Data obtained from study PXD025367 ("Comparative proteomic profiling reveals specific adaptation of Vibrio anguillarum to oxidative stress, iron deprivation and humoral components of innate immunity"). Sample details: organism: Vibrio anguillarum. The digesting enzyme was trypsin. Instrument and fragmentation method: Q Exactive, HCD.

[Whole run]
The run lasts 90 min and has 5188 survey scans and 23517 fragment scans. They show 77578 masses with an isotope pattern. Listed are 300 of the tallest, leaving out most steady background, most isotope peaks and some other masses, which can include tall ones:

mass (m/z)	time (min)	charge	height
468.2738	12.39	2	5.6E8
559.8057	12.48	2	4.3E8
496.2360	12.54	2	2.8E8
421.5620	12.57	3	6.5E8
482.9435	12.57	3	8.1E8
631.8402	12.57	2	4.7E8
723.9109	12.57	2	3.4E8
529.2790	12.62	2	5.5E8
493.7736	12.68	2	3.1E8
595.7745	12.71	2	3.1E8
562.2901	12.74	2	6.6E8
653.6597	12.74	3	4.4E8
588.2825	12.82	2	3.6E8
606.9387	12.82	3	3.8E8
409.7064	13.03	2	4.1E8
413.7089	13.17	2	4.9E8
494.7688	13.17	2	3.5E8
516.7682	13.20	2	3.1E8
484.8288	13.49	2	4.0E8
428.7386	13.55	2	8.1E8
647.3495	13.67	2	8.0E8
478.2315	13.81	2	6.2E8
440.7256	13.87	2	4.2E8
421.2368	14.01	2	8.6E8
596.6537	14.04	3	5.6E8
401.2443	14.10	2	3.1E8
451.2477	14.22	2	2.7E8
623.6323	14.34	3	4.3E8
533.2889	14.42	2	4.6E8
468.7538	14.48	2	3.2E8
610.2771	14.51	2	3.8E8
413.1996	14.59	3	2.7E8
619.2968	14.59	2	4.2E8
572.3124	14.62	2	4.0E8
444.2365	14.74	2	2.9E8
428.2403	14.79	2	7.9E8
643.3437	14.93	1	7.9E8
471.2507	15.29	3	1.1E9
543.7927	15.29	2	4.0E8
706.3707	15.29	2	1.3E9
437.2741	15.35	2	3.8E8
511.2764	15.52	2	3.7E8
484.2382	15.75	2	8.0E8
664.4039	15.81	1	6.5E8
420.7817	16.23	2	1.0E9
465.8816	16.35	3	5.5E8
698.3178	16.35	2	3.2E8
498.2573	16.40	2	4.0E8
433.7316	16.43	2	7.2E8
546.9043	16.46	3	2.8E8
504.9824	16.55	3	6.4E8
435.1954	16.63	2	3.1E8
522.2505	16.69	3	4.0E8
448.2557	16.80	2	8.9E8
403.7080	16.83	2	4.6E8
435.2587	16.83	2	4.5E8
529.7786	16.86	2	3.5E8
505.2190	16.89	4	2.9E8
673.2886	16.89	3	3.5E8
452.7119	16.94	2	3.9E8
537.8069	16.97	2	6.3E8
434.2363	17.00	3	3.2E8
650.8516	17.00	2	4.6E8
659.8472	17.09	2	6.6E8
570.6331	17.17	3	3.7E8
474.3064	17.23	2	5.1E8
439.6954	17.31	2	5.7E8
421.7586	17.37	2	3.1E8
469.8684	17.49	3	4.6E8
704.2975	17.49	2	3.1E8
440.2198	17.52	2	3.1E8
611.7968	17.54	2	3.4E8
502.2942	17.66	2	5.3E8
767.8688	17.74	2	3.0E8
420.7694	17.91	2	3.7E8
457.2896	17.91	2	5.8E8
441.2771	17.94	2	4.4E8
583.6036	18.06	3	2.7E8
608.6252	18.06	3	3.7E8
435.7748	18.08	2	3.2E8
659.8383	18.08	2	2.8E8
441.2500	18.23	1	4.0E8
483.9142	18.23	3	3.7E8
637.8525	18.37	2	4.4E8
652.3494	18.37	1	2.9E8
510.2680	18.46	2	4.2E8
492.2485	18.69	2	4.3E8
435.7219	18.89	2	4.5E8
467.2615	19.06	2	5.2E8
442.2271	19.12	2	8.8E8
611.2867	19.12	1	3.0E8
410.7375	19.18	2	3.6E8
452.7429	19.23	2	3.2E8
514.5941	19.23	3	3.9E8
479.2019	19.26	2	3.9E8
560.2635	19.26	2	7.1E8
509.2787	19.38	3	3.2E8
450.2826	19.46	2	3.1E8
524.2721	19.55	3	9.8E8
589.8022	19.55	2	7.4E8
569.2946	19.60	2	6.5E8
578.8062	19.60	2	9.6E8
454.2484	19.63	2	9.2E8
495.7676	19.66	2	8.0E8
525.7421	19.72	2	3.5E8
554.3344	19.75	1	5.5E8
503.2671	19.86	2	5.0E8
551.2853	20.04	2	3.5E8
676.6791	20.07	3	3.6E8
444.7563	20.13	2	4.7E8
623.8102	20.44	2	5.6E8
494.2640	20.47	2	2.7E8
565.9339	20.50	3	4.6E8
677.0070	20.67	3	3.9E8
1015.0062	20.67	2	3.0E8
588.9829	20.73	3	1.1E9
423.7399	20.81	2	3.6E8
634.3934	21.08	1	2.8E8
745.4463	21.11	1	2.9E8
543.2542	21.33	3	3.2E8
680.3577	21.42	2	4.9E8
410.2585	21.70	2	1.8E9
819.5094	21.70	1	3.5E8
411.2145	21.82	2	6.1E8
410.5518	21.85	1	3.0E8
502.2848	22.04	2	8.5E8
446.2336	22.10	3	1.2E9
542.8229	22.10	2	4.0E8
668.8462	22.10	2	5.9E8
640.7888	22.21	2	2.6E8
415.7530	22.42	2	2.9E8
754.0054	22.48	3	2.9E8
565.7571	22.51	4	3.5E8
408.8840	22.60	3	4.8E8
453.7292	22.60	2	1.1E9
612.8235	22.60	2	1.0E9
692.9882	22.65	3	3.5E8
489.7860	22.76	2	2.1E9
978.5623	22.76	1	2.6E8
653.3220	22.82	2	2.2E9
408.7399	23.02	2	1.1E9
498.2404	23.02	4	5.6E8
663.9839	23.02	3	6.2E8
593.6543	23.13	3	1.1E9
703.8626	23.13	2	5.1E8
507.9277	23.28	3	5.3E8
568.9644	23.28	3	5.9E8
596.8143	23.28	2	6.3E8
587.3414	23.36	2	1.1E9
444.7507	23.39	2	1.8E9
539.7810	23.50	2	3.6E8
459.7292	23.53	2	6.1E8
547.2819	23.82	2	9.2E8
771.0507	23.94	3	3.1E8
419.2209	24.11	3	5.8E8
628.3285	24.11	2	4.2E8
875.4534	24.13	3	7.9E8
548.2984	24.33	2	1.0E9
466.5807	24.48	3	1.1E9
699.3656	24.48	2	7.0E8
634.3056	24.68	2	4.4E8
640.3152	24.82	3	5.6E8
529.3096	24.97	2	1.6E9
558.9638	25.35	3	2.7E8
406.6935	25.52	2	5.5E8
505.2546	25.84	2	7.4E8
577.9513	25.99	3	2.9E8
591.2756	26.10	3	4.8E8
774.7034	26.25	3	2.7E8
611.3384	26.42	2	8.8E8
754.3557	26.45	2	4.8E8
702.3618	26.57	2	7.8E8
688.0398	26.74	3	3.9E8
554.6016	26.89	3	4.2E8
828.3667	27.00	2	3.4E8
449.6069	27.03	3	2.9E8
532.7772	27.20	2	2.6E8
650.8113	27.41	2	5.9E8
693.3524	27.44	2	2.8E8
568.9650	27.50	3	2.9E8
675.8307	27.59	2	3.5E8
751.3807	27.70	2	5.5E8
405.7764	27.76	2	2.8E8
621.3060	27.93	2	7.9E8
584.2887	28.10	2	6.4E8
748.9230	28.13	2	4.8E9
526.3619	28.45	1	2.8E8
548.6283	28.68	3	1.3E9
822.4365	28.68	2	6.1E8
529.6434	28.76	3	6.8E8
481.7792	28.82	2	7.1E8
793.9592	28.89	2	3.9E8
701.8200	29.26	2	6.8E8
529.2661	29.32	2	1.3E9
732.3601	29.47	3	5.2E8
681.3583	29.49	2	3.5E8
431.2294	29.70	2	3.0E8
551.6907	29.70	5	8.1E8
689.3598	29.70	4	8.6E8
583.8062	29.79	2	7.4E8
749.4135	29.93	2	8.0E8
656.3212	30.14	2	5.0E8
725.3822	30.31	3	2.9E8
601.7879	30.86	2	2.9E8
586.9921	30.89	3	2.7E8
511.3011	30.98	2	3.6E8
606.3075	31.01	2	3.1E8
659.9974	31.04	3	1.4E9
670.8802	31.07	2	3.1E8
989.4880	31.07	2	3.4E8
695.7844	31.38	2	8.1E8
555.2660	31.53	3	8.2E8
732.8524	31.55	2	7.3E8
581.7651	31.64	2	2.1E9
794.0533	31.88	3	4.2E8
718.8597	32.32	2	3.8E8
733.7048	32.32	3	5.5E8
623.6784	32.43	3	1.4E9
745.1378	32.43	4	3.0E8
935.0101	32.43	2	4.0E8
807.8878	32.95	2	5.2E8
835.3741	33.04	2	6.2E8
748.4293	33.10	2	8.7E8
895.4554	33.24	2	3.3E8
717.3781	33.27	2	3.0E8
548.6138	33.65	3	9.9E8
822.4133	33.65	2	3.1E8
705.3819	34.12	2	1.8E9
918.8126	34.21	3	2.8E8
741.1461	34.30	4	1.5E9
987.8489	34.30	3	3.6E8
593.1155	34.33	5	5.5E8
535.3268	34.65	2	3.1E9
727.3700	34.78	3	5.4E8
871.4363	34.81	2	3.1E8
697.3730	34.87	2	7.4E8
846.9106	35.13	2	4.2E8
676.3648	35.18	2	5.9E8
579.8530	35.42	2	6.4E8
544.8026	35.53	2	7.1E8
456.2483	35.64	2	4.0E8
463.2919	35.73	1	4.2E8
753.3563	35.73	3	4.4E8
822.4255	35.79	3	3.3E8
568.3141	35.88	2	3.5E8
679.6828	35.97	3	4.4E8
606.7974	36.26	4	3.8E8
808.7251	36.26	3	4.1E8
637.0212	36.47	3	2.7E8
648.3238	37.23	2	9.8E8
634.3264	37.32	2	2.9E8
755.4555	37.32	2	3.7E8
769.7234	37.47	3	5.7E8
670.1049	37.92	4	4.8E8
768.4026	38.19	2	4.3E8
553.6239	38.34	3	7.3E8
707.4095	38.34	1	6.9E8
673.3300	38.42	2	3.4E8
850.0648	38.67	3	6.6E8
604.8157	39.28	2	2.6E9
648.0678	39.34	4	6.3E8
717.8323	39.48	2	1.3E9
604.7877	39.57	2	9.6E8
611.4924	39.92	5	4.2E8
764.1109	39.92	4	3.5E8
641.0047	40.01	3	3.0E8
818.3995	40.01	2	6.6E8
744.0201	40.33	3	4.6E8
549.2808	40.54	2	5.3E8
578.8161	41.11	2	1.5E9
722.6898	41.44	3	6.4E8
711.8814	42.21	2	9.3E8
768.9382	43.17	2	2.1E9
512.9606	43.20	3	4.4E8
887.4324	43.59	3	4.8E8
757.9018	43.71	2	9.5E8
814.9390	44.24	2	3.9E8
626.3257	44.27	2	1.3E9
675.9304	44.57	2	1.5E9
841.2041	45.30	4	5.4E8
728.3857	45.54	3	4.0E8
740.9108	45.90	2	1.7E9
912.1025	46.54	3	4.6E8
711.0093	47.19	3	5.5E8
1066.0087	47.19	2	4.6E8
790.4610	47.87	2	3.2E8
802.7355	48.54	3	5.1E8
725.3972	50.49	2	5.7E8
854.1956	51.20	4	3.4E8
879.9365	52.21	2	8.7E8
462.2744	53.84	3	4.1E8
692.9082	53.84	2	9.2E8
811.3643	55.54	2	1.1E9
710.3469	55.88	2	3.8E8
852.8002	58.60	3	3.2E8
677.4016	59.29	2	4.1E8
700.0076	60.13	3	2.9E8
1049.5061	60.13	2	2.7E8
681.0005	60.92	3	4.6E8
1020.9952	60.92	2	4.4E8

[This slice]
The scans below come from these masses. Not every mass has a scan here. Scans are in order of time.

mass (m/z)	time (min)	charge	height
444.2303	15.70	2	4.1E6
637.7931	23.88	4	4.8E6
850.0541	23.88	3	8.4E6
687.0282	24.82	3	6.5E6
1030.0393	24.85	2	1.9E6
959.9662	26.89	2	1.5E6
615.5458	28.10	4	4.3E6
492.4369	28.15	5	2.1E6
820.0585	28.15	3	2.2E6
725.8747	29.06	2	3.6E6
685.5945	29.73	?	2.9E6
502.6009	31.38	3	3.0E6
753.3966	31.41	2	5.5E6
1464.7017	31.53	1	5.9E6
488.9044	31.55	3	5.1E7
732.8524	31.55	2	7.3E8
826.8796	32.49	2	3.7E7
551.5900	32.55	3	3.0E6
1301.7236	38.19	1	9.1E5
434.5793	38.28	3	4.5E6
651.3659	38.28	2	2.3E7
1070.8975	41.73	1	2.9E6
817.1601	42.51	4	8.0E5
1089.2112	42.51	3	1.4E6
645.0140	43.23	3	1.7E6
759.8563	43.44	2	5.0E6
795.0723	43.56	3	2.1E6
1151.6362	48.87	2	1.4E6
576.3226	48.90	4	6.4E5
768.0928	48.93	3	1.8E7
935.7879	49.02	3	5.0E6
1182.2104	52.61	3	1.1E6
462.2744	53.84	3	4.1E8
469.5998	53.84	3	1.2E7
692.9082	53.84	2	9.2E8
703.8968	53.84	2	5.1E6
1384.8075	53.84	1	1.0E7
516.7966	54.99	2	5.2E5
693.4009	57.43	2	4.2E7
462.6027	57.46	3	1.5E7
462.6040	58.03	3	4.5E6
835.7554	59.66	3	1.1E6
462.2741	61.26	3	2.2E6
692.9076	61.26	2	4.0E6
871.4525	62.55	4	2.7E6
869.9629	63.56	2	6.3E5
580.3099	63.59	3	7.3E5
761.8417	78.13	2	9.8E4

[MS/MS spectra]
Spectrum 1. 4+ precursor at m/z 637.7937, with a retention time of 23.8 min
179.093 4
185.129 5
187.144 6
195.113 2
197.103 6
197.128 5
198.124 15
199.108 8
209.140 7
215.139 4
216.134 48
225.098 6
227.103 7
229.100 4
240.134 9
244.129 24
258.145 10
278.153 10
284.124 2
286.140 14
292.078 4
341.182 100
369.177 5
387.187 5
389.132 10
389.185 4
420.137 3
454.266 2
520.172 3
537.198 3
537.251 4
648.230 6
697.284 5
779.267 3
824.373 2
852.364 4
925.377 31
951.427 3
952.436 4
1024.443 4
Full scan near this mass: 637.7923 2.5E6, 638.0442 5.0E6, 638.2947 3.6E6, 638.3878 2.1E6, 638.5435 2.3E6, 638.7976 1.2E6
Possible peptides:
#1 DGITASKPEGTGWSHVPMC(+57.02)MQMK [good, 90%]
Fragment annotation: 925.377 is y7; 286.140 is b3; 258.145 is a3; 389.132 is int PMC(+57.02); 278.153 is y2; 648.230 is int PMC(+57.02)MQ; 387.187 is b4; 369.177 is b4-H2O; 697.284 is y5; 537.251 is y4; 389.185 is y3-NH3; 1024.443 is y8; 420.137 is int C(+57.02)MQ; 520.172 is int PMC(+57.02)M; 779.267 is int PMC(+57.02)MQM; 284.124 is int PEG

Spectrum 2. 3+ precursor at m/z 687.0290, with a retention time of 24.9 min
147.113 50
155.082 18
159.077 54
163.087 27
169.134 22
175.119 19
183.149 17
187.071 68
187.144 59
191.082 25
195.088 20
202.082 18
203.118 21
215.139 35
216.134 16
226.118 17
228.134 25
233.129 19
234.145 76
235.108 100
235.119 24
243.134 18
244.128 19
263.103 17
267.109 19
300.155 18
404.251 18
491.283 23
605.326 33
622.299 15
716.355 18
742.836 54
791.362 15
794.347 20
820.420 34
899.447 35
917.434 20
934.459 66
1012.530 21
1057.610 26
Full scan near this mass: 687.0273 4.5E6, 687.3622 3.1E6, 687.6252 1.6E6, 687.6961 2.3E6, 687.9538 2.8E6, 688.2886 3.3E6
Possible peptides:
#1 GELEDKINLLNSQNSGISK [firm, 99%]
Fragment annotation: 234.145 is y2; 187.071 is b2; 934.459 is y9; 159.077 is a2; 147.113 is y1; 215.139 is int EL-CO; 899.447 is b8; 820.420 is y8; 605.326 is y6; 228.134 is int IN; 491.283 is y5; 1012.530 is b9; 917.434 is y9-NH3; 244.128 is int DK; 300.155 is b3; 243.134 is int EL; 202.082 is int NS; 404.251 is y4; 716.355 is y7-NH3; 216.134 is y2-H2O

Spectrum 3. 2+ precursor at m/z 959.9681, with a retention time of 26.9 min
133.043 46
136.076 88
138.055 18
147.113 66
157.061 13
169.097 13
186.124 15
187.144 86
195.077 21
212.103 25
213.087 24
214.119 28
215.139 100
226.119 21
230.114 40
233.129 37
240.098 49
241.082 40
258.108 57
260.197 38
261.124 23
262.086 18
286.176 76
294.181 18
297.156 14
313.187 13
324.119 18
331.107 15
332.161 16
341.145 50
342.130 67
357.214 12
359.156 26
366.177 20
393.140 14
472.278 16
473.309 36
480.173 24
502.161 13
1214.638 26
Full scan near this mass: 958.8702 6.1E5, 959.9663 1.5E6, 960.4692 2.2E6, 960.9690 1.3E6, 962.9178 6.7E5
Possible peptides:
#1 QETC(+57.02)SVGAYYSTVNVIK [good, 90%]
Fragment annotation: 136.076 is Y immonium; 342.130 is b3-NH3; 147.113 is y1; 258.108 is b2; 341.145 is b3-H2O; 240.098 is b2-H2O; 133.043 is C(cam) immonium; 230.114 is a2; 241.082 is b2-NH3; 260.197 is y2; 473.309 is y4; 214.119 is int VN; 359.156 is b3; 1214.638 is y11; 262.086 is int TC(+57.02); 186.124 is int VN-CO; 502.161 is b4-NH3; 313.187 is int VNV

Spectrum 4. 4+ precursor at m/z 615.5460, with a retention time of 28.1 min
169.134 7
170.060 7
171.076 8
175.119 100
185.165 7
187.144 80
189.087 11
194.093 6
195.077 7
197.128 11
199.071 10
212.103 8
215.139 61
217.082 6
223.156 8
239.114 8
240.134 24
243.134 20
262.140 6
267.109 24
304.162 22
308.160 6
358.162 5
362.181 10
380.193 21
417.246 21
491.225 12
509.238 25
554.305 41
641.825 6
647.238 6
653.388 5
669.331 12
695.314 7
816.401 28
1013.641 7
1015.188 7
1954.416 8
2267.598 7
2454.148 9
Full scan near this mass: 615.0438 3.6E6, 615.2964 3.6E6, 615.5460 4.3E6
Possible peptides:
#1 ELHEWMQTLESEKFDHIER with an M+2 precursor [firm, 99%]
Fragment annotation: 175.119 is y1; 215.139 is a2; 554.305 is y4; 816.401 is y6; 509.238 is b4; 267.109 is int HE; 304.162 is y2; 417.246 is y3; 380.193 is b3; 243.134 is b2; 491.225 is b4-H2O; 669.331 is y5; 189.087 is int ES-CO; 199.071 is int ES-H2O; 362.181 is b3-H2O; 239.114 is int HE-CO; 695.314 is b5; 217.082 is int ES

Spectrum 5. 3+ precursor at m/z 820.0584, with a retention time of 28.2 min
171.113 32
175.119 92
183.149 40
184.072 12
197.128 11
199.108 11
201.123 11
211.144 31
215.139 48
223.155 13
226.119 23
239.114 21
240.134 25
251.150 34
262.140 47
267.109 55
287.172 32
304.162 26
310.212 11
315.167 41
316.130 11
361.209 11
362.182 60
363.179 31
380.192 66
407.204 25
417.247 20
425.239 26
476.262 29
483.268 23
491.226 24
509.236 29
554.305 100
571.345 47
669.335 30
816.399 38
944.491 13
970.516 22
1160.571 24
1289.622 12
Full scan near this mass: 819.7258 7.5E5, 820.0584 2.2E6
Possible peptides:
#1 ELHEWMQTLESEKFDHIER with an M+1 precursor [firm, 99%]
Fragment annotation: 554.305 is y4; 175.119 is y1; 380.192 is b3; 362.182 is b3-H2O; 267.109 is int HE; 215.139 is a2; 816.399 is y6; 251.150 is int LH; 669.335 is y5; 509.236 is b4; 304.162 is y2; 491.226 is b4-H2O; 1160.571 is y9; 239.114 is int HE-CO; 417.247 is y3; 944.491 is y7; 223.155 is int LH-CO; 1289.622 is y10; 316.130 is int EW

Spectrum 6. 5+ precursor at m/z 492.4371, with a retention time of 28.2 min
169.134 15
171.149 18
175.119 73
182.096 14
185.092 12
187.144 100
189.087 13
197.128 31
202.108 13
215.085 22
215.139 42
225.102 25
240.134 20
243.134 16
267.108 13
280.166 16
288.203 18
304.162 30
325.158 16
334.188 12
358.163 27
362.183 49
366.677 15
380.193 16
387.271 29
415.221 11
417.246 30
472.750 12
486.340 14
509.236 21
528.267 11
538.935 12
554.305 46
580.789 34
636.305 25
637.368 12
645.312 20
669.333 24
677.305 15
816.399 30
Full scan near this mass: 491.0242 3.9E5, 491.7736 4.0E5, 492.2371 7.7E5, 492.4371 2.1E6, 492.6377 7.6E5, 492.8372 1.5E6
Possible peptides:
#1 ELHEWMQTLESEKFDHIER with an M+1 precursor [firm, 99%]
Fragment annotation: 175.119 is y1; 362.183 is b3-H2O; 554.305 is y4; 215.139 is a2; 580.789 is y9++; 304.162 is y2; 816.399 is y6; 417.246 is y3; 636.305 is y10-H2O++; 669.333 is y5; 509.236 is b4; 645.312 is y10++; 243.134 is b2; 380.193 is b3; 677.305 is b5-H2O; 267.108 is int HE; 472.750 is y7++; 528.267 is y8-H2O++

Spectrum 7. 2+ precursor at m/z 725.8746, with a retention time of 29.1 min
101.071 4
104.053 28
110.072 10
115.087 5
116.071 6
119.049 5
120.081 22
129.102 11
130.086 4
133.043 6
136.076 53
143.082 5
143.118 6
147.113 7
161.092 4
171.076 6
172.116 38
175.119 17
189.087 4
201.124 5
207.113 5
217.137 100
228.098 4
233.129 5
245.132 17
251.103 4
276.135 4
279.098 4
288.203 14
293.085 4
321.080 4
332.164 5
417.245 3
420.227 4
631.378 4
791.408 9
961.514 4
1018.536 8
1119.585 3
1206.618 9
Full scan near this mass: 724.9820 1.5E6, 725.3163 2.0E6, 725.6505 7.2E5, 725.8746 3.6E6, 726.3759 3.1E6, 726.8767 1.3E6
Possible peptides:
#1 MISTGGIC(+57.02)TLEIR [firm, 99%]
Fragment annotation: 217.137 is a2; 104.053 is M immonium; 175.119 is y1; 245.132 is b2; 288.203 is y2; 791.408 is y6; 1206.618 is y11; 1018.536 is y9; 171.076 is int ST-H2O; 133.043 is C(cam) immonium; 201.124 is int IS; 332.164 is b3; 161.092 is int ST-CO; 631.378 is y5; 189.087 is int ST; 961.514 is y8; 417.245 is y3; 1119.585 is y10

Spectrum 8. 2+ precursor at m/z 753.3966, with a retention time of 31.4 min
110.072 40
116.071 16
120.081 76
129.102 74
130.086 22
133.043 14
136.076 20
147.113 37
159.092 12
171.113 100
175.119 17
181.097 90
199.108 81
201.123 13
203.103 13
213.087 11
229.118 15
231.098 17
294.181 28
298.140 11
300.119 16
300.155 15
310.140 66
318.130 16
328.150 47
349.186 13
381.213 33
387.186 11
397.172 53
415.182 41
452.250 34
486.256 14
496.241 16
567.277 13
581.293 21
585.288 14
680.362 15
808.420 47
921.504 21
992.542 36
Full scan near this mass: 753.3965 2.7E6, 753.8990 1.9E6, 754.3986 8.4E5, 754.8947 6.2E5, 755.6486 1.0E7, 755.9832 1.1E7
Possible peptides:
#1 PTESVAIGAVEASFK [firm, 99%]
Fragment annotation: 171.113 is a2; 181.097 is b2-H2O; 199.108 is b2; 120.081 is F immonium; 129.102 is y1-H2O; 310.140 is b3-H2O; 397.172 is b4-H2O; 808.420 is y8; 328.150 is b3; 415.182 is b4; 147.113 is y1; 992.542 is y10; 452.250 is y4; 381.213 is y3; 294.181 is y2; 130.086 is y1-NH3; 921.504 is y9; 581.293 is y5; 231.098 is int TE; 318.130 is int TES; 496.241 is b5-H2O; 300.119 is int TES-H2O; 300.155 is a3; 229.118 is int VE; 680.362 is y6; 585.288 is b6; 203.103 is int TE-CO; 567.277 is b6-H2O; 201.123 is int VE-CO; 387.186 is a4; 213.087 is int TE-H2O

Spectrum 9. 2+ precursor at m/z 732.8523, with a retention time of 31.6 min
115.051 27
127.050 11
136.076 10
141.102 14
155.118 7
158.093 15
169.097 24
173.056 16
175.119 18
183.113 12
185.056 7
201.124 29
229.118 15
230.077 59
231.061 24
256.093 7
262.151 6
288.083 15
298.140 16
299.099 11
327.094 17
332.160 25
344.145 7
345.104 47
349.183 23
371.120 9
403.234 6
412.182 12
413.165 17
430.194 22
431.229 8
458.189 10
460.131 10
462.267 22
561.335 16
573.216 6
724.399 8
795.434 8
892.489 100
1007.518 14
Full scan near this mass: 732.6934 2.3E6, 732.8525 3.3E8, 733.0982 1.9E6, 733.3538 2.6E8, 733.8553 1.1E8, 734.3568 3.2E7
Possible peptides:
#1 GGDDLDPAYVLSSR [firm, 99%]
Fragment annotation: 892.489 is y8; 230.077 is b3; 345.104 is b4; 201.124 is int LS; 115.051 is b2; 332.160 is y3-NH3; 169.097 is int PA; 231.061 is int DD; 349.183 is y3; 430.194 is a5; 462.267 is y4; 175.119 is y1; 327.094 is b4-H2O; 561.335 is y5; 173.056 is int GD; 229.118 is int DL; 288.083 is int GDD; 158.093 is y1-NH3; 1007.518 is y9; 141.102 is int PA-CO; 183.113 is int LS-H2O; 136.076 is Y immonium; 458.189 is b5; 724.399 is y6; 795.434 is y7; 431.229 is int PAYV; 344.145 is int DDL; 262.151 is y2; 573.216 is b6

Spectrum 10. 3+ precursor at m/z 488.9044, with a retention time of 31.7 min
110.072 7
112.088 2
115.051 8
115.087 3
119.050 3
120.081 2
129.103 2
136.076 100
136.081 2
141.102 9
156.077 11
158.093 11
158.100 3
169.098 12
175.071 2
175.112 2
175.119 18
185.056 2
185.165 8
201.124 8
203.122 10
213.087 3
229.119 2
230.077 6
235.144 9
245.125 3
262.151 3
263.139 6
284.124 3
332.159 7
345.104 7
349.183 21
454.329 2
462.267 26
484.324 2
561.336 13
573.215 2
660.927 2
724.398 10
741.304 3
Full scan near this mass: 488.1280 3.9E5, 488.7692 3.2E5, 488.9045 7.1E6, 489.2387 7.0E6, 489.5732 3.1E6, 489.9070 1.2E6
The same neutral mass as scan 9, at another charge and at about the same time. Recurring here: that scan's b4, b6, y1, y2, y3, y4, y5 and y6.
Possible peptides:
#1 GGDDLDPAYVLSSR [firm, 99%]
Fragment annotation: 136.076 is Y immonium; 462.267 is y4; 349.183 is y3; 175.119 is y1; 561.336 is y5; 169.098 is int PA; 158.093 is y1-NH3; 724.398 is y6; 235.144 is int YV-CO; 141.102 is int PA-CO; 115.051 is b2; 201.124 is int LS; 332.159 is y3-NH3; 345.104 is b4; 230.077 is b3; 263.139 is int YV; 262.151 is y2; 213.087 is int DP; 741.304 is b8; 245.125 is y2-NH3; 284.124 is int DPA; 112.088 is R-NH3 immonium; 573.215 is b6; 229.119 is int DL; 175.071 is int SS

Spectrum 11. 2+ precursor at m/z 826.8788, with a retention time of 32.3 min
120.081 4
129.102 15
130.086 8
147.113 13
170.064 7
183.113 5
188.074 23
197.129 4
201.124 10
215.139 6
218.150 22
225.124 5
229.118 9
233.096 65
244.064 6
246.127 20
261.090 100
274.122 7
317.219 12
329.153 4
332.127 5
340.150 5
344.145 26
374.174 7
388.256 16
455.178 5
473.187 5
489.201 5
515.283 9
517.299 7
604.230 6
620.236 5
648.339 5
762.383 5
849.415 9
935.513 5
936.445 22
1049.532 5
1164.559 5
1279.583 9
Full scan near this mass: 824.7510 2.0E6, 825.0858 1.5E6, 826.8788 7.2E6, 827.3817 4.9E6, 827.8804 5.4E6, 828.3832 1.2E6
Possible peptides:
#1 MEIDDLSSNMEAVAK [firm, 99%]
Fragment annotation: 261.090 is b2; 233.096 is a2; 344.145 is int IDD; 218.150 is y2; 936.445 is y9; 388.256 is y4; 129.102 is y1-H2O; 147.113 is y1; 317.219 is y3; 201.124 is y2-NH3; 849.415 is y8; 229.118 is int ID; 1279.583 is y12; 130.086 is y1-NH3; 374.174 is b3; 517.299 is y5; 604.230 is b5; 1049.532 is y10; 332.127 is int MEA; 1164.559 is y11; 648.339 is y6; 489.201 is b4; 762.383 is y7; 473.187 is int EIDD

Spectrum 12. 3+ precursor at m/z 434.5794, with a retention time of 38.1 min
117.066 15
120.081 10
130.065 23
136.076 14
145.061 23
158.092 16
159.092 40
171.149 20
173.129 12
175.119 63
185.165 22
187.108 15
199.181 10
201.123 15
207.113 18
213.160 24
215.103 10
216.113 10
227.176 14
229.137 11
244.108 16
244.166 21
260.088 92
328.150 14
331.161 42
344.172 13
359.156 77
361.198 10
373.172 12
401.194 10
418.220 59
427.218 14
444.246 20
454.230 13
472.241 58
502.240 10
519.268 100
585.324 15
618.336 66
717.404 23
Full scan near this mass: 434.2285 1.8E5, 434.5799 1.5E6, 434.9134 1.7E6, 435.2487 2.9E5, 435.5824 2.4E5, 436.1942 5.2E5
Possible peptides:
#1 SGDVIIVVTGWR [firm, 99%]
Fragment annotation: 519.268 is y4; 260.088 is b3; 359.156 is b4; 618.336 is y5; 175.119 is y1; 418.220 is y3; 472.241 is b5; 331.161 is a4; 159.092 is W immonium; 213.160 is int VI; 717.404 is y6; 145.061 is b2; 185.165 is int VI-CO; 444.246 is a5; 244.108 is int GW; 158.092 is y1-NH3; 117.066 is a2; 187.108 is int DV-CO; 585.324 is b6; 201.123 is int VT; 227.176 is int II; 454.230 is b5-H2O; 344.172 is y2-NH3; 173.129 is int VT-CO; 215.103 is int DV; 361.198 is y2; 502.240 is y4-NH3; 199.181 is int II-CO; 216.113 is int GW-CO; 401.194 is y3-NH3

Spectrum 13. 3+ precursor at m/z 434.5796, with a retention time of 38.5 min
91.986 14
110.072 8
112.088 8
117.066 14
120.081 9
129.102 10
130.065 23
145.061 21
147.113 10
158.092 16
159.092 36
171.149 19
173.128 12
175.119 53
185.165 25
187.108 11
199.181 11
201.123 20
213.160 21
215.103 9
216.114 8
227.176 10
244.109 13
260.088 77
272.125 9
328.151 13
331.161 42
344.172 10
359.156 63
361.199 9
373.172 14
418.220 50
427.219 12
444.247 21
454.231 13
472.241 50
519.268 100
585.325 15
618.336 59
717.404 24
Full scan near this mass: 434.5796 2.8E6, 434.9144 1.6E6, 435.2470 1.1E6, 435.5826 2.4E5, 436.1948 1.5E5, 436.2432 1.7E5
Same precursor as scan 12 and at about the same time. The peaks in common include that scan's b5, b6, y1, y2, y3, y4, y5 and y6.
Possible peptides:
#1 SGDVIIVVTGWR [firm, 99%]
Fragment annotation: 519.268 is y4; 260.088 is b3; 359.156 is b4; 618.336 is y5; 175.119 is y1; 418.220 is y3; 472.241 is b5; 331.161 is a4; 159.092 is W immonium; 185.165 is int VI-CO; 717.404 is y6; 213.160 is int VI; 444.247 is a5; 145.061 is b2; 201.123 is int VT; 158.092 is y1-NH3; 585.325 is b6; 117.066 is a2; 454.231 is b5-H2O; 244.109 is int GW; 173.128 is int VT-CO; 199.181 is int II-CO; 187.108 is int DV-CO; 344.172 is y2-NH3; 227.176 is int II; 361.199 is y2; 272.125 is int GDV; 215.103 is int DV; 112.088 is R-NH3 immonium; 216.114 is int GW-CO

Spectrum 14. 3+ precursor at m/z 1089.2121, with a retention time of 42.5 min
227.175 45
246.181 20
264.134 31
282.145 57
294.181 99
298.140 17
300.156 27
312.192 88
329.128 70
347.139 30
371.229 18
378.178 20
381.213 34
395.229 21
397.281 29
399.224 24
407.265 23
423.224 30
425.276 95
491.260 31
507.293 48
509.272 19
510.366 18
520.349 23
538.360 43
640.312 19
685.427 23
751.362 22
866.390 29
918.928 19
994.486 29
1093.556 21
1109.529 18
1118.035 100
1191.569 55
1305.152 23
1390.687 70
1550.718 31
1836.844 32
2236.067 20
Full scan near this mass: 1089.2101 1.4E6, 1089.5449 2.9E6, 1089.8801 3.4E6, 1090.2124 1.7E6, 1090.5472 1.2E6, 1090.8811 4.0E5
Possible peptides:
#1 MSQPTILLFPTTVSAQC(+57.02)PAEVKDEDNFVK [good, 90%]
Fragment annotation: 1118.035 is y20++; 294.181 is int PTI-H2O; 425.276 is int PTIL; 312.192 is int PTI; 1390.687 is y12; 329.128 is b3-H2O; 282.145 is int PTT-H2O; 1191.569 is y21++; 507.293 is y4; 227.175 is int IL; 538.360 is int PTILL; 1836.844 is y16; 1550.718 is y13; 347.139 is b3; 866.390 is y7; 994.486 is y8; 300.156 is int PTT; 399.224 is int PTTV; 685.427 is int PTILLF; 751.362 is y6; 1093.556 is y9; 246.181 is y2; 918.928 is y16++; 640.312 is b6-H2O; 1109.529 is y20-NH3++; 298.140 is int PAE

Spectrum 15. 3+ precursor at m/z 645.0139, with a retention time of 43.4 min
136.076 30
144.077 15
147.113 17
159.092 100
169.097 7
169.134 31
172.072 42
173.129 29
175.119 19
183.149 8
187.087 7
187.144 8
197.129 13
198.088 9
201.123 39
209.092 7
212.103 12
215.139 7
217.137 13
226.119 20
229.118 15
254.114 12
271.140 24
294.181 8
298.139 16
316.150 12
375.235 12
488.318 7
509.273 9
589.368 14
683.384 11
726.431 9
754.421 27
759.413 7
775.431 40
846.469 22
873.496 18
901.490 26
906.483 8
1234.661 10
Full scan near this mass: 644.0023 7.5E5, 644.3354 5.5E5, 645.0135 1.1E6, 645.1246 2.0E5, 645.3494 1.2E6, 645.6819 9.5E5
Possible peptides:
#1 NGVDLSIGSALFLHNTFK [good, 90%]
Fragment annotation: 172.072 is b2; 271.140 is b3; 147.113 is y1; 298.139 is int DLS-H2O; 144.077 is a2; 254.114 is b3-NH3; 316.150 is int DLS; 1234.661 is y11; 509.273 is y4; 906.483 is y7; 294.181 is y2; 759.413 is y6

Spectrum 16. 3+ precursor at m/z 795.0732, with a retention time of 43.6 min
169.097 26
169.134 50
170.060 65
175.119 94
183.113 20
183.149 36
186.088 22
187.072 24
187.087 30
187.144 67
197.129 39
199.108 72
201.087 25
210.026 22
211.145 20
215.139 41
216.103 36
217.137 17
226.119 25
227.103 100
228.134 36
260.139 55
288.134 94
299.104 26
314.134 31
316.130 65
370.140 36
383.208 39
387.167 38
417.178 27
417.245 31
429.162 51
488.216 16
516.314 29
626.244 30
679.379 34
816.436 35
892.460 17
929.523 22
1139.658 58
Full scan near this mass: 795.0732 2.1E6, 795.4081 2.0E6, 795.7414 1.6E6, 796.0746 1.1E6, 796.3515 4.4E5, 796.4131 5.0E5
Possible peptides:
#1 LTWEAPESDGGTPILHYVLER [good, 90%]
Fragment annotation: 175.119 is y1; 187.144 is a2; 1139.658 is y9; 429.162 is int PESD; 215.139 is b2; 197.129 is b2-H2O; 383.208 is b3-H2O; 387.167 is int WEA; 816.436 is y6; 679.379 is y5; 314.134 is int PES; 417.245 is y3; 516.314 is y4; 417.178 is int TWE; 929.523 is y7; 488.216 is int TWEA

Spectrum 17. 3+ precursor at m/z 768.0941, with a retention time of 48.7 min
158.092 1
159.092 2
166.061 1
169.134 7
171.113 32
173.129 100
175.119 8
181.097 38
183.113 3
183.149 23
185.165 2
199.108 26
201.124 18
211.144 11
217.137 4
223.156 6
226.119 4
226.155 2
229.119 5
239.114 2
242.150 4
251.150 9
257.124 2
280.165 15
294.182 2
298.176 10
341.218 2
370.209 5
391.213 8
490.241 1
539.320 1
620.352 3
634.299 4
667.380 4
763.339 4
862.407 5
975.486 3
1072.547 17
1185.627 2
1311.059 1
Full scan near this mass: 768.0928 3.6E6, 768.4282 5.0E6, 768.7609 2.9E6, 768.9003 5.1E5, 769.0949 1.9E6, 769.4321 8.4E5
Possible peptides:
#1 SLPTVLQQIHLPIVEQDICR [firm, 99%]
Fragment annotation: 173.129 is a2; 181.097 is int PT-H2O; 171.113 is int PT-CO; 199.108 is int PT; 183.149 is int LP-CO; 201.124 is b2; 1072.547 is y9; 280.165 is b3-H2O; 211.144 is int LP; 298.176 is b3; 251.150 is int IH; 175.119 is y1; 391.213 is y3; 223.156 is int IH-CO; 862.407 is y7; 370.209 is int LQQ; 229.119 is int VE; 242.150 is int LQ; 634.299 is y5; 763.339 is y6; 667.380 is int PTVLQQ; 183.113 is b2-H2O; 975.486 is y8; 257.124 is int QQ; 341.218 is int VLQ; 1185.627 is y10; 539.320 is int PTVLQ; 158.092 is y1-NH3

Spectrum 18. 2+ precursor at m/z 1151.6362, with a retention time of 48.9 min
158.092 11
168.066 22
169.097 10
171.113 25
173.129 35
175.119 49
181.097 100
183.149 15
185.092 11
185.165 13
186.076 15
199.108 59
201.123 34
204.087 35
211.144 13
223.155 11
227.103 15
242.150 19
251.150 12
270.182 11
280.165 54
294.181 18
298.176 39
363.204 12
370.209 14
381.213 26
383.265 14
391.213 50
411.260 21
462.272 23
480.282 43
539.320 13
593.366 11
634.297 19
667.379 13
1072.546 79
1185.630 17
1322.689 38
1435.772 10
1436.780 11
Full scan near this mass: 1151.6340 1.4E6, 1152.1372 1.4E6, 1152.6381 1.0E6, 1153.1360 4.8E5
The same neutral mass as scan 17, at another charge and at about the same time. The peaks in common include scan 17's b2, b3, y1, y3, y5, y9 and y10.
Possible peptides:
#1 SLPTVLQQIHLPIVEQDICR [good, 90%]
Fragment annotation: 181.097 is int PT-H2O; 1072.546 is y9; 199.108 is int PT; 280.165 is b3-H2O; 391.213 is y3; 175.119 is y1; 480.282 is b5-H2O; 298.176 is b3; 1322.689 is y11; 173.129 is a2; 201.123 is b2; 381.213 is b4-H2O; 171.113 is int PT-CO; 411.260 is int LPTV; 634.297 is y5; 242.150 is int LQ; 1185.630 is y10; 183.149 is int LP-CO; 370.209 is int LQQ; 211.144 is int LP; 667.379 is int PTVLQQ; 539.320 is int PTVLQ; 251.150 is int IH; 223.155 is int IH-CO; 593.366 is b6-H2O; 1436.780 is y12 M+1; 158.092 is y1-NH3; 270.182 is a3; 1435.772 is y12

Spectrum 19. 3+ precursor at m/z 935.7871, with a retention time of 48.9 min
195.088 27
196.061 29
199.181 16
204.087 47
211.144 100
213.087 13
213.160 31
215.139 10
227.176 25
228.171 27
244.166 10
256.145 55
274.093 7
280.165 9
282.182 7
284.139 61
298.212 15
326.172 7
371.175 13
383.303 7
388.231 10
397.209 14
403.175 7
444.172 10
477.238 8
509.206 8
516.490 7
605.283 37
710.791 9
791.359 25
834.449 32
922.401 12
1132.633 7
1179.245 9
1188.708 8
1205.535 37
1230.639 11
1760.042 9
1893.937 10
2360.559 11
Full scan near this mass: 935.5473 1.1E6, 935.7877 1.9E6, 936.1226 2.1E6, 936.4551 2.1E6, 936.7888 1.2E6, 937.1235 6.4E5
Possible peptides:
#1 VLLGHQADPLADPLC(+57.02)PWMWGC(+57.02)NVR [good, 90%]
Fragment annotation: 1205.535 is y9; 605.283 is y5; 834.449 is b8; 213.160 is b2; 791.359 is y6; 397.209 is int ADPL; 371.175 is int PLC(+57.02); 922.401 is y7; 1230.639 is b12; 444.172 is int C(+57.02)PW; 388.231 is y3; 326.172 is int DPL; 282.182 is int PLA

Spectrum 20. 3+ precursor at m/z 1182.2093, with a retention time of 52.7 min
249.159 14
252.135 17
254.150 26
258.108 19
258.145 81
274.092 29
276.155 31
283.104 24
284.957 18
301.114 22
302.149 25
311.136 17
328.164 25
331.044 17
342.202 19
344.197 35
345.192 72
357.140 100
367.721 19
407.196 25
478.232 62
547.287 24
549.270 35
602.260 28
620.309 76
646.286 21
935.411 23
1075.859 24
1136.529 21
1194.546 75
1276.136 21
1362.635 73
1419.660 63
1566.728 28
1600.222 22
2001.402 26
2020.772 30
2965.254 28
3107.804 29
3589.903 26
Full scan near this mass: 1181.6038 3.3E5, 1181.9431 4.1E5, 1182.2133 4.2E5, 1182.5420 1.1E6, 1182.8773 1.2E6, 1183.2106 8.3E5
Possible peptides:
#1 TTGC(+57.02)SLSEVVNM(+15.99)DAEGNPVFGPAPGSDAFAAAMEK with an M+1 precursor [fair, 80%]
#2 TTGC(+57.02)SLSEVVN(+0.98)M(+15.99)DAEGNPVFGPAPGSDAFAAAMEK [speculative, 5%]
The extra dalton could be deamidation or an isotope peak.
Fragment annotation under the best match: 357.140 is int PGSD; 258.145 is y2-H2O; 620.309 is y6; 1194.546 is y12; 1362.635 is y14; 1419.660 is y15; 478.232 is y4; 549.270 is y5; 344.197 is int PVF; 276.155 is y2; 602.260 is b6-H2O; 1566.728 is y16; 302.149 is int FGP; 407.196 is y3; 283.104 is int EGN-H2O; 935.411 is b9; 301.114 is int EGN; 258.108 is int AEG

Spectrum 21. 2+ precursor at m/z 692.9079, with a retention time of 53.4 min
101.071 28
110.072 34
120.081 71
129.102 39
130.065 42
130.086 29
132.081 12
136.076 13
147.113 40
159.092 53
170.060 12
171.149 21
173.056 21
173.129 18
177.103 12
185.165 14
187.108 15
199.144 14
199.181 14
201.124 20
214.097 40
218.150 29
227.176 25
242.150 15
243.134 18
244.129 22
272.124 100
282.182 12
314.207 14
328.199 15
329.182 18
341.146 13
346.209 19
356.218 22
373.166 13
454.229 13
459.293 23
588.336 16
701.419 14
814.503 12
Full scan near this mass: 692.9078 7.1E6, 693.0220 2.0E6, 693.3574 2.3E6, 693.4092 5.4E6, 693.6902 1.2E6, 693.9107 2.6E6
Possible peptides:
#1 GDVVSILLELQAK [firm, 99%]
Fragment annotation: 272.124 is b3; 147.113 is y1; 129.102 is y1-H2O; 130.086 is y1-NH3; 218.150 is y2; 101.071 is Q immonium; 459.293 is y4; 244.129 is a3; 356.218 is int LLE; 173.056 is b2; 201.124 is y2-NH3; 346.209 is y3; 329.182 is y3-NH3; 588.336 is y5; 328.199 is y3-H2O; 314.207 is int SIL; 701.419 is y6; 814.503 is y7

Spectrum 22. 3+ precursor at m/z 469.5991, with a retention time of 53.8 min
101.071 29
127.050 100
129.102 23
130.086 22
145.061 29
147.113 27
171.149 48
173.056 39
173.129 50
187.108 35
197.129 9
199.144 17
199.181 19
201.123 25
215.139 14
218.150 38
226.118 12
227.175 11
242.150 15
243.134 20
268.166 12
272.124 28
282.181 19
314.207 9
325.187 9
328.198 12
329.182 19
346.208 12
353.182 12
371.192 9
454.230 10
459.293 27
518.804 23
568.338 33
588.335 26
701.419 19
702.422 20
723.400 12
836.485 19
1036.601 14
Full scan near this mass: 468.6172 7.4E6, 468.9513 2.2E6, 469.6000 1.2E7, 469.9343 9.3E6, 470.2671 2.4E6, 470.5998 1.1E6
Relative to scan 21, the neutral mass is about 21.97 Da heavier. Recurring here: that scan's b2, b3, y1, y2, y3 and y4. Moved by the same mass: that scan's y6 to 723.400, y7 to 836.485.
Possible peptides:
#1 GDVVSILLELQAK with a sodium ion in place of a proton (+21.982 Da) (unlocalised) [good, 90%]
Fragment annotation: 171.149 is int VV-CO; 173.056 is b2; 218.150 is y2; 187.108 is int VS; 568.338 is y10++; 101.071 is Q immonium; 145.061 is a2; 272.124 is b3; 147.113 is y1; 459.293 is y4; 201.123 is y2-NH3; 129.102 is y1-H2O; 518.804 is y9++; 130.086 is y1-NH3; 329.182 is y3-NH3; 199.181 is int IL-CO; 836.485 is y7; 199.144 is int VV; 242.150 is int LQ; 1036.601 is y9; 346.208 is y3; 723.400 is y6; 328.198 is y3-H2O; 353.182 is b4-H2O; 227.175 is int IL; 371.192 is b4; 314.207 is int SIL

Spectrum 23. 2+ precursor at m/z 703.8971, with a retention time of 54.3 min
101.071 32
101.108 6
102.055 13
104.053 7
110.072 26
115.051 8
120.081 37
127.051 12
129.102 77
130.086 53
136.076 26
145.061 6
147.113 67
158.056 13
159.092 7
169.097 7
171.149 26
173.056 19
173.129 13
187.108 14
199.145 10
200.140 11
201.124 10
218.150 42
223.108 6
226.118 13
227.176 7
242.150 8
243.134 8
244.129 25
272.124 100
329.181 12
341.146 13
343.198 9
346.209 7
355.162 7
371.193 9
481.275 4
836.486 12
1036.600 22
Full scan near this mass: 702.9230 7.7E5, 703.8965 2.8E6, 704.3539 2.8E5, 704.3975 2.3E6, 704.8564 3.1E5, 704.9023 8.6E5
The same neutral mass as scan 22, at another charge and at about the same time. Shared peaks include that scan's b2, b3, b4, y1, y2, y3, y7 and y9.
Possible peptides:
#1 GDVVSILLELQAK with a sodium ion in place of a proton (+21.982 Da) (unlocalised) [good, 90%]
Fragment annotation: 272.124 is b3; 129.102 is y1-H2O; 147.113 is y1; 130.086 is y1-NH3; 218.150 is y2; 101.071 is Q immonium; 171.149 is int VV-CO; 244.129 is a3; 1036.600 is y9; 173.056 is b2; 187.108 is int VS; 329.181 is y3-NH3; 836.486 is y7; 200.140 is y2-H2O; 201.124 is y2-NH3; 199.145 is int VV; 371.193 is b4; 343.198 is a4; 242.150 is int LQ; 346.209 is y3; 227.176 is int IL; 169.097 is int VS-H2O; 101.108 is K immonium; 145.061 is a2

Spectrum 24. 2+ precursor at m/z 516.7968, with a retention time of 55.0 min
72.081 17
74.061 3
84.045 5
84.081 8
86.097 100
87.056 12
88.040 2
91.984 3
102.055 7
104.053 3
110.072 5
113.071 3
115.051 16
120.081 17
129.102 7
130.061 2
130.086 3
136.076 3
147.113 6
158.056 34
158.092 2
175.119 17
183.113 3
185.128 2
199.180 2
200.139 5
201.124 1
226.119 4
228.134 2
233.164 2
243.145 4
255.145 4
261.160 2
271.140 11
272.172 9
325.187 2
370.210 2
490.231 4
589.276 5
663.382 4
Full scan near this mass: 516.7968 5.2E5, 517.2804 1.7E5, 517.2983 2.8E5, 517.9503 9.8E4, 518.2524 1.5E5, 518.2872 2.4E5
Possible peptides:
#1 (+43.01)-NLVFIIDR [good, 90%]
Fragment annotation: 86.097 is L/I immonium; 158.056 is b1; 175.119 is y1; 72.081 is V immonium; 120.081 is F immonium; 87.056 is N immonium; 271.140 is b2; 243.145 is a2; 663.382 is y5; 370.210 is b3; 158.092 is y1-NH3; 88.040 is D immonium; 130.061 is a1; 261.160 is int FI; 233.164 is int FI-CO

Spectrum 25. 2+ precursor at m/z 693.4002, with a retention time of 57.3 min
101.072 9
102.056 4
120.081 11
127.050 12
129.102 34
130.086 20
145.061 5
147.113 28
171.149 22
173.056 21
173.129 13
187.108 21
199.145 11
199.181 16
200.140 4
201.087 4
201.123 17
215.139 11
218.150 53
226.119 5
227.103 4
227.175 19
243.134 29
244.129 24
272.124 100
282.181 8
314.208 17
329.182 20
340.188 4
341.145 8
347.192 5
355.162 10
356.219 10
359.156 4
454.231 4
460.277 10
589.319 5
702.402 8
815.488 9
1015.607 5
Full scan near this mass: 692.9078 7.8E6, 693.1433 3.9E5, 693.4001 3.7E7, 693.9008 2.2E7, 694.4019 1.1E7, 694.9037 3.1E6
Compared with scan 21, this peptide measures about 0.98 Da heavier. The peaks in common include scan 21's b2, b3, y1 and y2. Moved by the same mass: that scan's y3 to 347.192, y4 to 460.277, y5 to 589.319, y6 to 702.402, y7 to 815.488.
Possible peptides:
#1 GDVVSILLELQ(+0.98)AK [firm, 99%]
Fragment annotation: 272.124 is b3; 218.150 is y2; 129.102 is y1-H2O; 243.134 is int LE; 147.113 is y1; 244.129 is a3; 171.149 is int VV-CO; 173.056 is b2; 187.108 is int VS; 329.182 is y3-H2O; 130.086 is y1-NH3; 227.175 is int IL; 201.123 is y2-NH3; 314.208 is int SIL; 199.181 is int IL-CO; 215.139 is int LE-CO; 199.145 is int VV; 460.277 is y4; 356.219 is int LLE; 815.488 is y7; 702.402 is y6; 589.319 is y5; 1015.607 is y9; 347.192 is y3; 145.061 is a2; 201.087 is int Q(+0.98)A; 200.140 is y2-H2O; 102.056 is E immonium

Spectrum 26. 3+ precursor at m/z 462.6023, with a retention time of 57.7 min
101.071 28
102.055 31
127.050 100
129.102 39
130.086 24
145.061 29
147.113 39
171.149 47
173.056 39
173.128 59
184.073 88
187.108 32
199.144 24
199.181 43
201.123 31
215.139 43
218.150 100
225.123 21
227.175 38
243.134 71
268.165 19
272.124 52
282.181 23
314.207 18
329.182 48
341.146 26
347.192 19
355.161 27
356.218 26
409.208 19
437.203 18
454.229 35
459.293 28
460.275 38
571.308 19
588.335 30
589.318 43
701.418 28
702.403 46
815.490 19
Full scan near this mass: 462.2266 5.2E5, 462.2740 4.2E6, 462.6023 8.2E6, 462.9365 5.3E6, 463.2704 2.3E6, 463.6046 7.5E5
The same neutral mass as scan 25, in a different charge state and at about the same time. The peaks in common include scan 25's b3, y1, y2, y3, y4, y5, y6 and y7.
Possible peptides:
#1 GDVVSILLELQ(+0.98)AK [firm, 99%]
Fragment annotation: 218.150 is y2; 272.124 is b3; 329.182 is y3-H2O; 702.403 is y6; 589.318 is y5; 129.102 is y1-H2O; 173.056 is b2; 147.113 is y1; 460.275 is y4; 102.055 is E immonium; 201.123 is y2-NH3; 145.061 is a2; 356.218 is int LLE; 130.086 is y1-NH3; 571.308 is b6; 347.192 is y3; 815.490 is y7; 314.207 is int SIL

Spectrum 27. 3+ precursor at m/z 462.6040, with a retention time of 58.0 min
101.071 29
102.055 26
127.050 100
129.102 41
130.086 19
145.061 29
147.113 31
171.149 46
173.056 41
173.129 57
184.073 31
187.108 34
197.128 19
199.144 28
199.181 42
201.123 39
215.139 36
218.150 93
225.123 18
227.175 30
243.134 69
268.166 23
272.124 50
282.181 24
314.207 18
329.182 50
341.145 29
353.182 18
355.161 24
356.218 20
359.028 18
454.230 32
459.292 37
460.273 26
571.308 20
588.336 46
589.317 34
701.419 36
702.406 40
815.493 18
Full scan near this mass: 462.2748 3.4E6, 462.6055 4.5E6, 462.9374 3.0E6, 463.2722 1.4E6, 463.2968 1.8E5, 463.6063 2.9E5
Possible peptides:
#1 GDVVSILLELQAK with an M+1 precursor [tentative, 55%]
#2 GDVVSILLELQ(+0.98)AK [speculative, 15%]
The extra dalton could be deamidation or an isotope peak.
Fragment annotation under the best match: 218.150 is y2; 329.182 is y3-NH3; 272.124 is b3; 588.336 is y5; 173.056 is b2; 129.102 is y1-H2O; 201.123 is y2-NH3; 459.292 is y4; 701.419 is y6; 147.113 is y1; 145.061 is a2; 101.071 is Q immonium; 102.055 is E immonium; 356.218 is int LLE; 571.308 is b6; 130.086 is y1-NH3; 314.207 is int SIL; 353.182 is b4-H2O

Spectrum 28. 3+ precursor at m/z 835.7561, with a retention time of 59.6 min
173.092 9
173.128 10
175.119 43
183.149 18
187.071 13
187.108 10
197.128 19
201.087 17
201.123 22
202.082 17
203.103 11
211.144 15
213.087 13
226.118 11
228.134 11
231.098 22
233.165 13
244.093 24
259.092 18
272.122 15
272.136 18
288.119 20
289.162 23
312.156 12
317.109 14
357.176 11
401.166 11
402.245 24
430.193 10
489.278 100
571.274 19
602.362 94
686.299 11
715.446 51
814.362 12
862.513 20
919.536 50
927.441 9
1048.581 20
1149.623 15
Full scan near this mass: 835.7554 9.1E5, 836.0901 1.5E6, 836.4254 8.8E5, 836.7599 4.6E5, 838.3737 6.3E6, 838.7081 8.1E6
Possible peptides:
#1 AAEEGLDQINSDLTEGFILSLNR [firm, 99%]
Fragment annotation: 489.278 is y4; 602.362 is y5; 715.446 is y6; 919.536 is y8; 175.119 is y1; 244.093 is int DQ; 402.245 is y3; 289.162 is y2; 231.098 is int TE; 201.123 is int LS; 862.513 is y7; 1048.581 is y9; 288.119 is int TEG; 571.274 is b6; 272.136 is y2-NH3; 259.092 is int EE; 201.087 is int AE; 202.082 is int NS; 272.122 is b3; 1149.623 is y10; 317.109 is int NSD; 213.087 is int TE-H2O; 187.071 is int EG; 814.362 is b8; 686.299 is b7; 203.103 is int TE-CO; 228.134 is int IN; 357.176 is int LDQ; 401.166 is b4; 173.128 is int LS-CO; 430.193 is int INSD; 173.092 is int AE-CO; 927.441 is b9

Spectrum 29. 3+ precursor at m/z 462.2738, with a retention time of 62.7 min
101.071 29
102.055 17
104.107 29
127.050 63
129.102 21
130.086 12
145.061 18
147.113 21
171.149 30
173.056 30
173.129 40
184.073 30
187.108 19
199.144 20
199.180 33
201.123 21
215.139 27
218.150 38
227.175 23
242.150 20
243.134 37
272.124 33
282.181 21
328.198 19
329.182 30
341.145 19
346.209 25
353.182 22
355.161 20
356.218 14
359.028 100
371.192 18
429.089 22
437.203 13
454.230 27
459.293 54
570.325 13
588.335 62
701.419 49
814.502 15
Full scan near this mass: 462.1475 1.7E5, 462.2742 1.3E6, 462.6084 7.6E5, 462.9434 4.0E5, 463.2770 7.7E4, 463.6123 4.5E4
The same neutral mass as scan 21, at another charge, but 9 min later. The peaks in common include that scan's b3, y1, y2, y3, y4, y5, y6 and y7.
Possible peptides:
#1 GDVVSILLELQAK [firm, 99%]
Fragment annotation: 588.335 is y5; 459.293 is y4; 701.419 is y6; 218.150 is y2; 272.124 is b3; 173.056 is b2; 329.182 is y3-NH3; 101.071 is Q immonium; 346.209 is y3; 353.182 is b4-H2O; 129.102 is y1-H2O; 147.113 is y1; 201.123 is y2-NH3; 328.198 is y3-H2O; 145.061 is a2; 371.192 is b4; 102.055 is E immonium; 814.502 is y7; 356.218 is int LLE; 570.325 is y5-H2O; 130.086 is y1-NH3

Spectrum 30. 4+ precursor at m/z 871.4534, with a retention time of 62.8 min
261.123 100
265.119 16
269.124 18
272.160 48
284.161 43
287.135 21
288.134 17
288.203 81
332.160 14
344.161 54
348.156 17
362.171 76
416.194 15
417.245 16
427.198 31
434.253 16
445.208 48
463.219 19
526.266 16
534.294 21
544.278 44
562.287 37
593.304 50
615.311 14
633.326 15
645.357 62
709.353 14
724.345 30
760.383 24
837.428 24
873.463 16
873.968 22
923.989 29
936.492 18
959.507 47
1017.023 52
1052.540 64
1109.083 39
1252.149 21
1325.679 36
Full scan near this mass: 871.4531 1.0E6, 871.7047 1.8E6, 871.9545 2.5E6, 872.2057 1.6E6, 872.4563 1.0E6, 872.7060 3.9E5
Possible peptides:
#1 SLAPYTTVFGTQLADATATVRAEVMKDVEELR [good, 90%]
Fragment annotation: 261.123 is int PY; 288.203 is y2; 362.171 is int PYT; 1052.540 is y19++; 645.357 is y5; 344.161 is int PYT-H2O; 1017.023 is y18++; 272.160 is b3; 959.507 is y17++; 1109.083 is y20++; 562.287 is int PYTTV; 1325.679 is y24++; 923.989 is y16++; 760.383 is y6; 873.968 is y15++ M+1; 1252.149 is y23++; 287.135 is int GTQ; 463.219 is int PYTT; 269.124 is int GTQ-H2O; 265.119 is int YT; 417.245 is y3; 873.463 is y15++; 633.326 is b6; 332.160 is int APY; 709.353 is int PYTTVF; 615.311 is b6-H2O

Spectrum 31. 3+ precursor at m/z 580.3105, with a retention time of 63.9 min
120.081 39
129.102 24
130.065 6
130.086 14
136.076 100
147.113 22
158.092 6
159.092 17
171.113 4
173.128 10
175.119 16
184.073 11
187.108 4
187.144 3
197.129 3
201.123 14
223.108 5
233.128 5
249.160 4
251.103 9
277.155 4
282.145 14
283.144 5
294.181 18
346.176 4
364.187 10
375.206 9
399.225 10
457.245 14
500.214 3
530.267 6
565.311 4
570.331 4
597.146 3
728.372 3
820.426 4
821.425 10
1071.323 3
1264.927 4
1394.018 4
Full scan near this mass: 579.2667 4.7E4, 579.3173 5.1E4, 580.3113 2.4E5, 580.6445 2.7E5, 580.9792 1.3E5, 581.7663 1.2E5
Possible peptides:
#1 PTTVMYLLSYIYFK [firm, 99%]
Fragment annotation: 136.076 is Y immonium; 120.081 is F immonium; 129.102 is y1-H2O; 147.113 is y1; 294.181 is y2; 457.245 is y3; 201.123 is int TV; 130.086 is y1-NH3; 282.145 is b3-H2O; 364.187 is int LSY; 173.128 is int TV-CO; 399.225 is b4; 821.425 is y13++; 251.103 is int SY; 530.267 is b5; 223.108 is int SY-CO; 171.113 is a2; 346.176 is int LSY-H2O; 277.155 is y2-NH3; 820.426 is y6; 570.331 is y4

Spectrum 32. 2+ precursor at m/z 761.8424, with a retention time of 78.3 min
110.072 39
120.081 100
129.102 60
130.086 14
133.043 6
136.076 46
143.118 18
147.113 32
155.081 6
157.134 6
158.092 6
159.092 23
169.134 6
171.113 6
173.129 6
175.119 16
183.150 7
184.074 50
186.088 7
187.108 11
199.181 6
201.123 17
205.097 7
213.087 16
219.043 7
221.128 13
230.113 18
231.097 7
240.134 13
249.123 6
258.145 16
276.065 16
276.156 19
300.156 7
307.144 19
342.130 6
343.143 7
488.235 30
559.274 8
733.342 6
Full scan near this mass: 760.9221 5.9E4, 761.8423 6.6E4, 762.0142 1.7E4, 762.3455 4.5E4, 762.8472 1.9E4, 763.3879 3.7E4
Possible peptides:
#1 CDGIEFDAIAPDEK [good, 90%]
Fragment annotation: 120.081 is F immonium; 129.102 is y1-H2O; 147.113 is y1; 488.235 is y4; 276.156 is y2; 258.145 is y2-H2O; 276.065 is b3; 130.086 is y1-NH3; 559.274 is y5; 219.043 is b2; 300.156 is int GIE; 342.130 is int PDE

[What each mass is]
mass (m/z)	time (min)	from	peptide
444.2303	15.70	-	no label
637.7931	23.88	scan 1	DGITASKPEGTGWSHVPMC(+57.02)MQMK
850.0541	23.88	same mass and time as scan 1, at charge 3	DGITASKPEGTGWSHVPMC(+57.02)MQMK
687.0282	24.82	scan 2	GELEDKINLLNSQNSGISK
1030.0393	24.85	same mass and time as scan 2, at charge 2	GELEDKINLLNSQNSGISK
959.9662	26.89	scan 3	QETC(+57.02)SVGAYYSTVNVIK
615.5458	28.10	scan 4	ELHEWMQTLESEKFDHIER with an M+2 precursor
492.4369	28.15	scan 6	ELHEWMQTLESEKFDHIER with an M+1 precursor
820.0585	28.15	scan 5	ELHEWMQTLESEKFDHIER with an M+1 precursor
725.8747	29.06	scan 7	MISTGGIC(+57.02)TLEIR
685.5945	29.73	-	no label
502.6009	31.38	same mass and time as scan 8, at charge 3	PTESVAIGAVEASFK
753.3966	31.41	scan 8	PTESVAIGAVEASFK
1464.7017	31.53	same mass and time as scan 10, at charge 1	GGDDLDPAYVLSSR
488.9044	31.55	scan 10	GGDDLDPAYVLSSR
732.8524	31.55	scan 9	GGDDLDPAYVLSSR
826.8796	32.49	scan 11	MEIDDLSSNMEAVAK
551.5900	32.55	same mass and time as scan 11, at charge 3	MEIDDLSSNMEAVAK
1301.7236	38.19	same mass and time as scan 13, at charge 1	SGDVIIVVTGWR
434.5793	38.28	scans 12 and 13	SGDVIIVVTGWR
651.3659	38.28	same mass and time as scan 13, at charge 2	SGDVIIVVTGWR
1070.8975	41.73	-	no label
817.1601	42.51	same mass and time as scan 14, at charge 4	MSQPTILLFPTTVSAQC(+57.02)PAEVKDEDNFVK
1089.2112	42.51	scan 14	MSQPTILLFPTTVSAQC(+57.02)PAEVKDEDNFVK
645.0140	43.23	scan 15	NGVDLSIGSALFLHNTFK
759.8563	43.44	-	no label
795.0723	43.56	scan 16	LTWEAPESDGGTPILHYVLER
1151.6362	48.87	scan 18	SLPTVLQQIHLPIVEQDICR
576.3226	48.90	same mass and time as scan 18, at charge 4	SLPTVLQQIHLPIVEQDICR
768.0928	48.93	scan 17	SLPTVLQQIHLPIVEQDICR
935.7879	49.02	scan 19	VLLGHQADPLADPLC(+57.02)PWMWGC(+57.02)NVR
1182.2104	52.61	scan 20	TTGC(+57.02)SLSEVVNM(+15.99)DAEGNPVFGPAPGSDAFAAAMEK with an M+1 precursor (uncertain)
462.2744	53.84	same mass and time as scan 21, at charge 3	GDVVSILLELQAK
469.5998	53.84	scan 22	GDVVSILLELQAK plus a sodium ion in place of a proton (+21.982 Da), site not determined
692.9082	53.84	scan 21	GDVVSILLELQAK
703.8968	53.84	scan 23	GDVVSILLELQAK with a sodium ion in place of a proton (+21.982 Da) (unlocalised)
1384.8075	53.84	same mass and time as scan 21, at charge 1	GDVVSILLELQAK
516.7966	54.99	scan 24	(+43.01)-NLVFIIDR
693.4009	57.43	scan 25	GDVVSILLELQ(+0.98)AK
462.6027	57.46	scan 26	GDVVSILLELQ(+0.98)AK
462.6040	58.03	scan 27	GDVVSILLELQAK with an M+1 precursor (uncertain)
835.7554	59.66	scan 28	AAEEGLDQINSDLTEGFILSLNR
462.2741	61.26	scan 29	GDVVSILLELQAK
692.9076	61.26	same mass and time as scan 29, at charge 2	GDVVSILLELQAK
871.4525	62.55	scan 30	SLAPYTTVFGTQLADATATVRAEVMKDVEELR
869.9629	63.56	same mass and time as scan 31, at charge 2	PTTVMYLLSYIYFK
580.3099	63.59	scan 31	PTTVMYLLSYIYFK
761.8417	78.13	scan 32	CDGIEFDAIAPDEK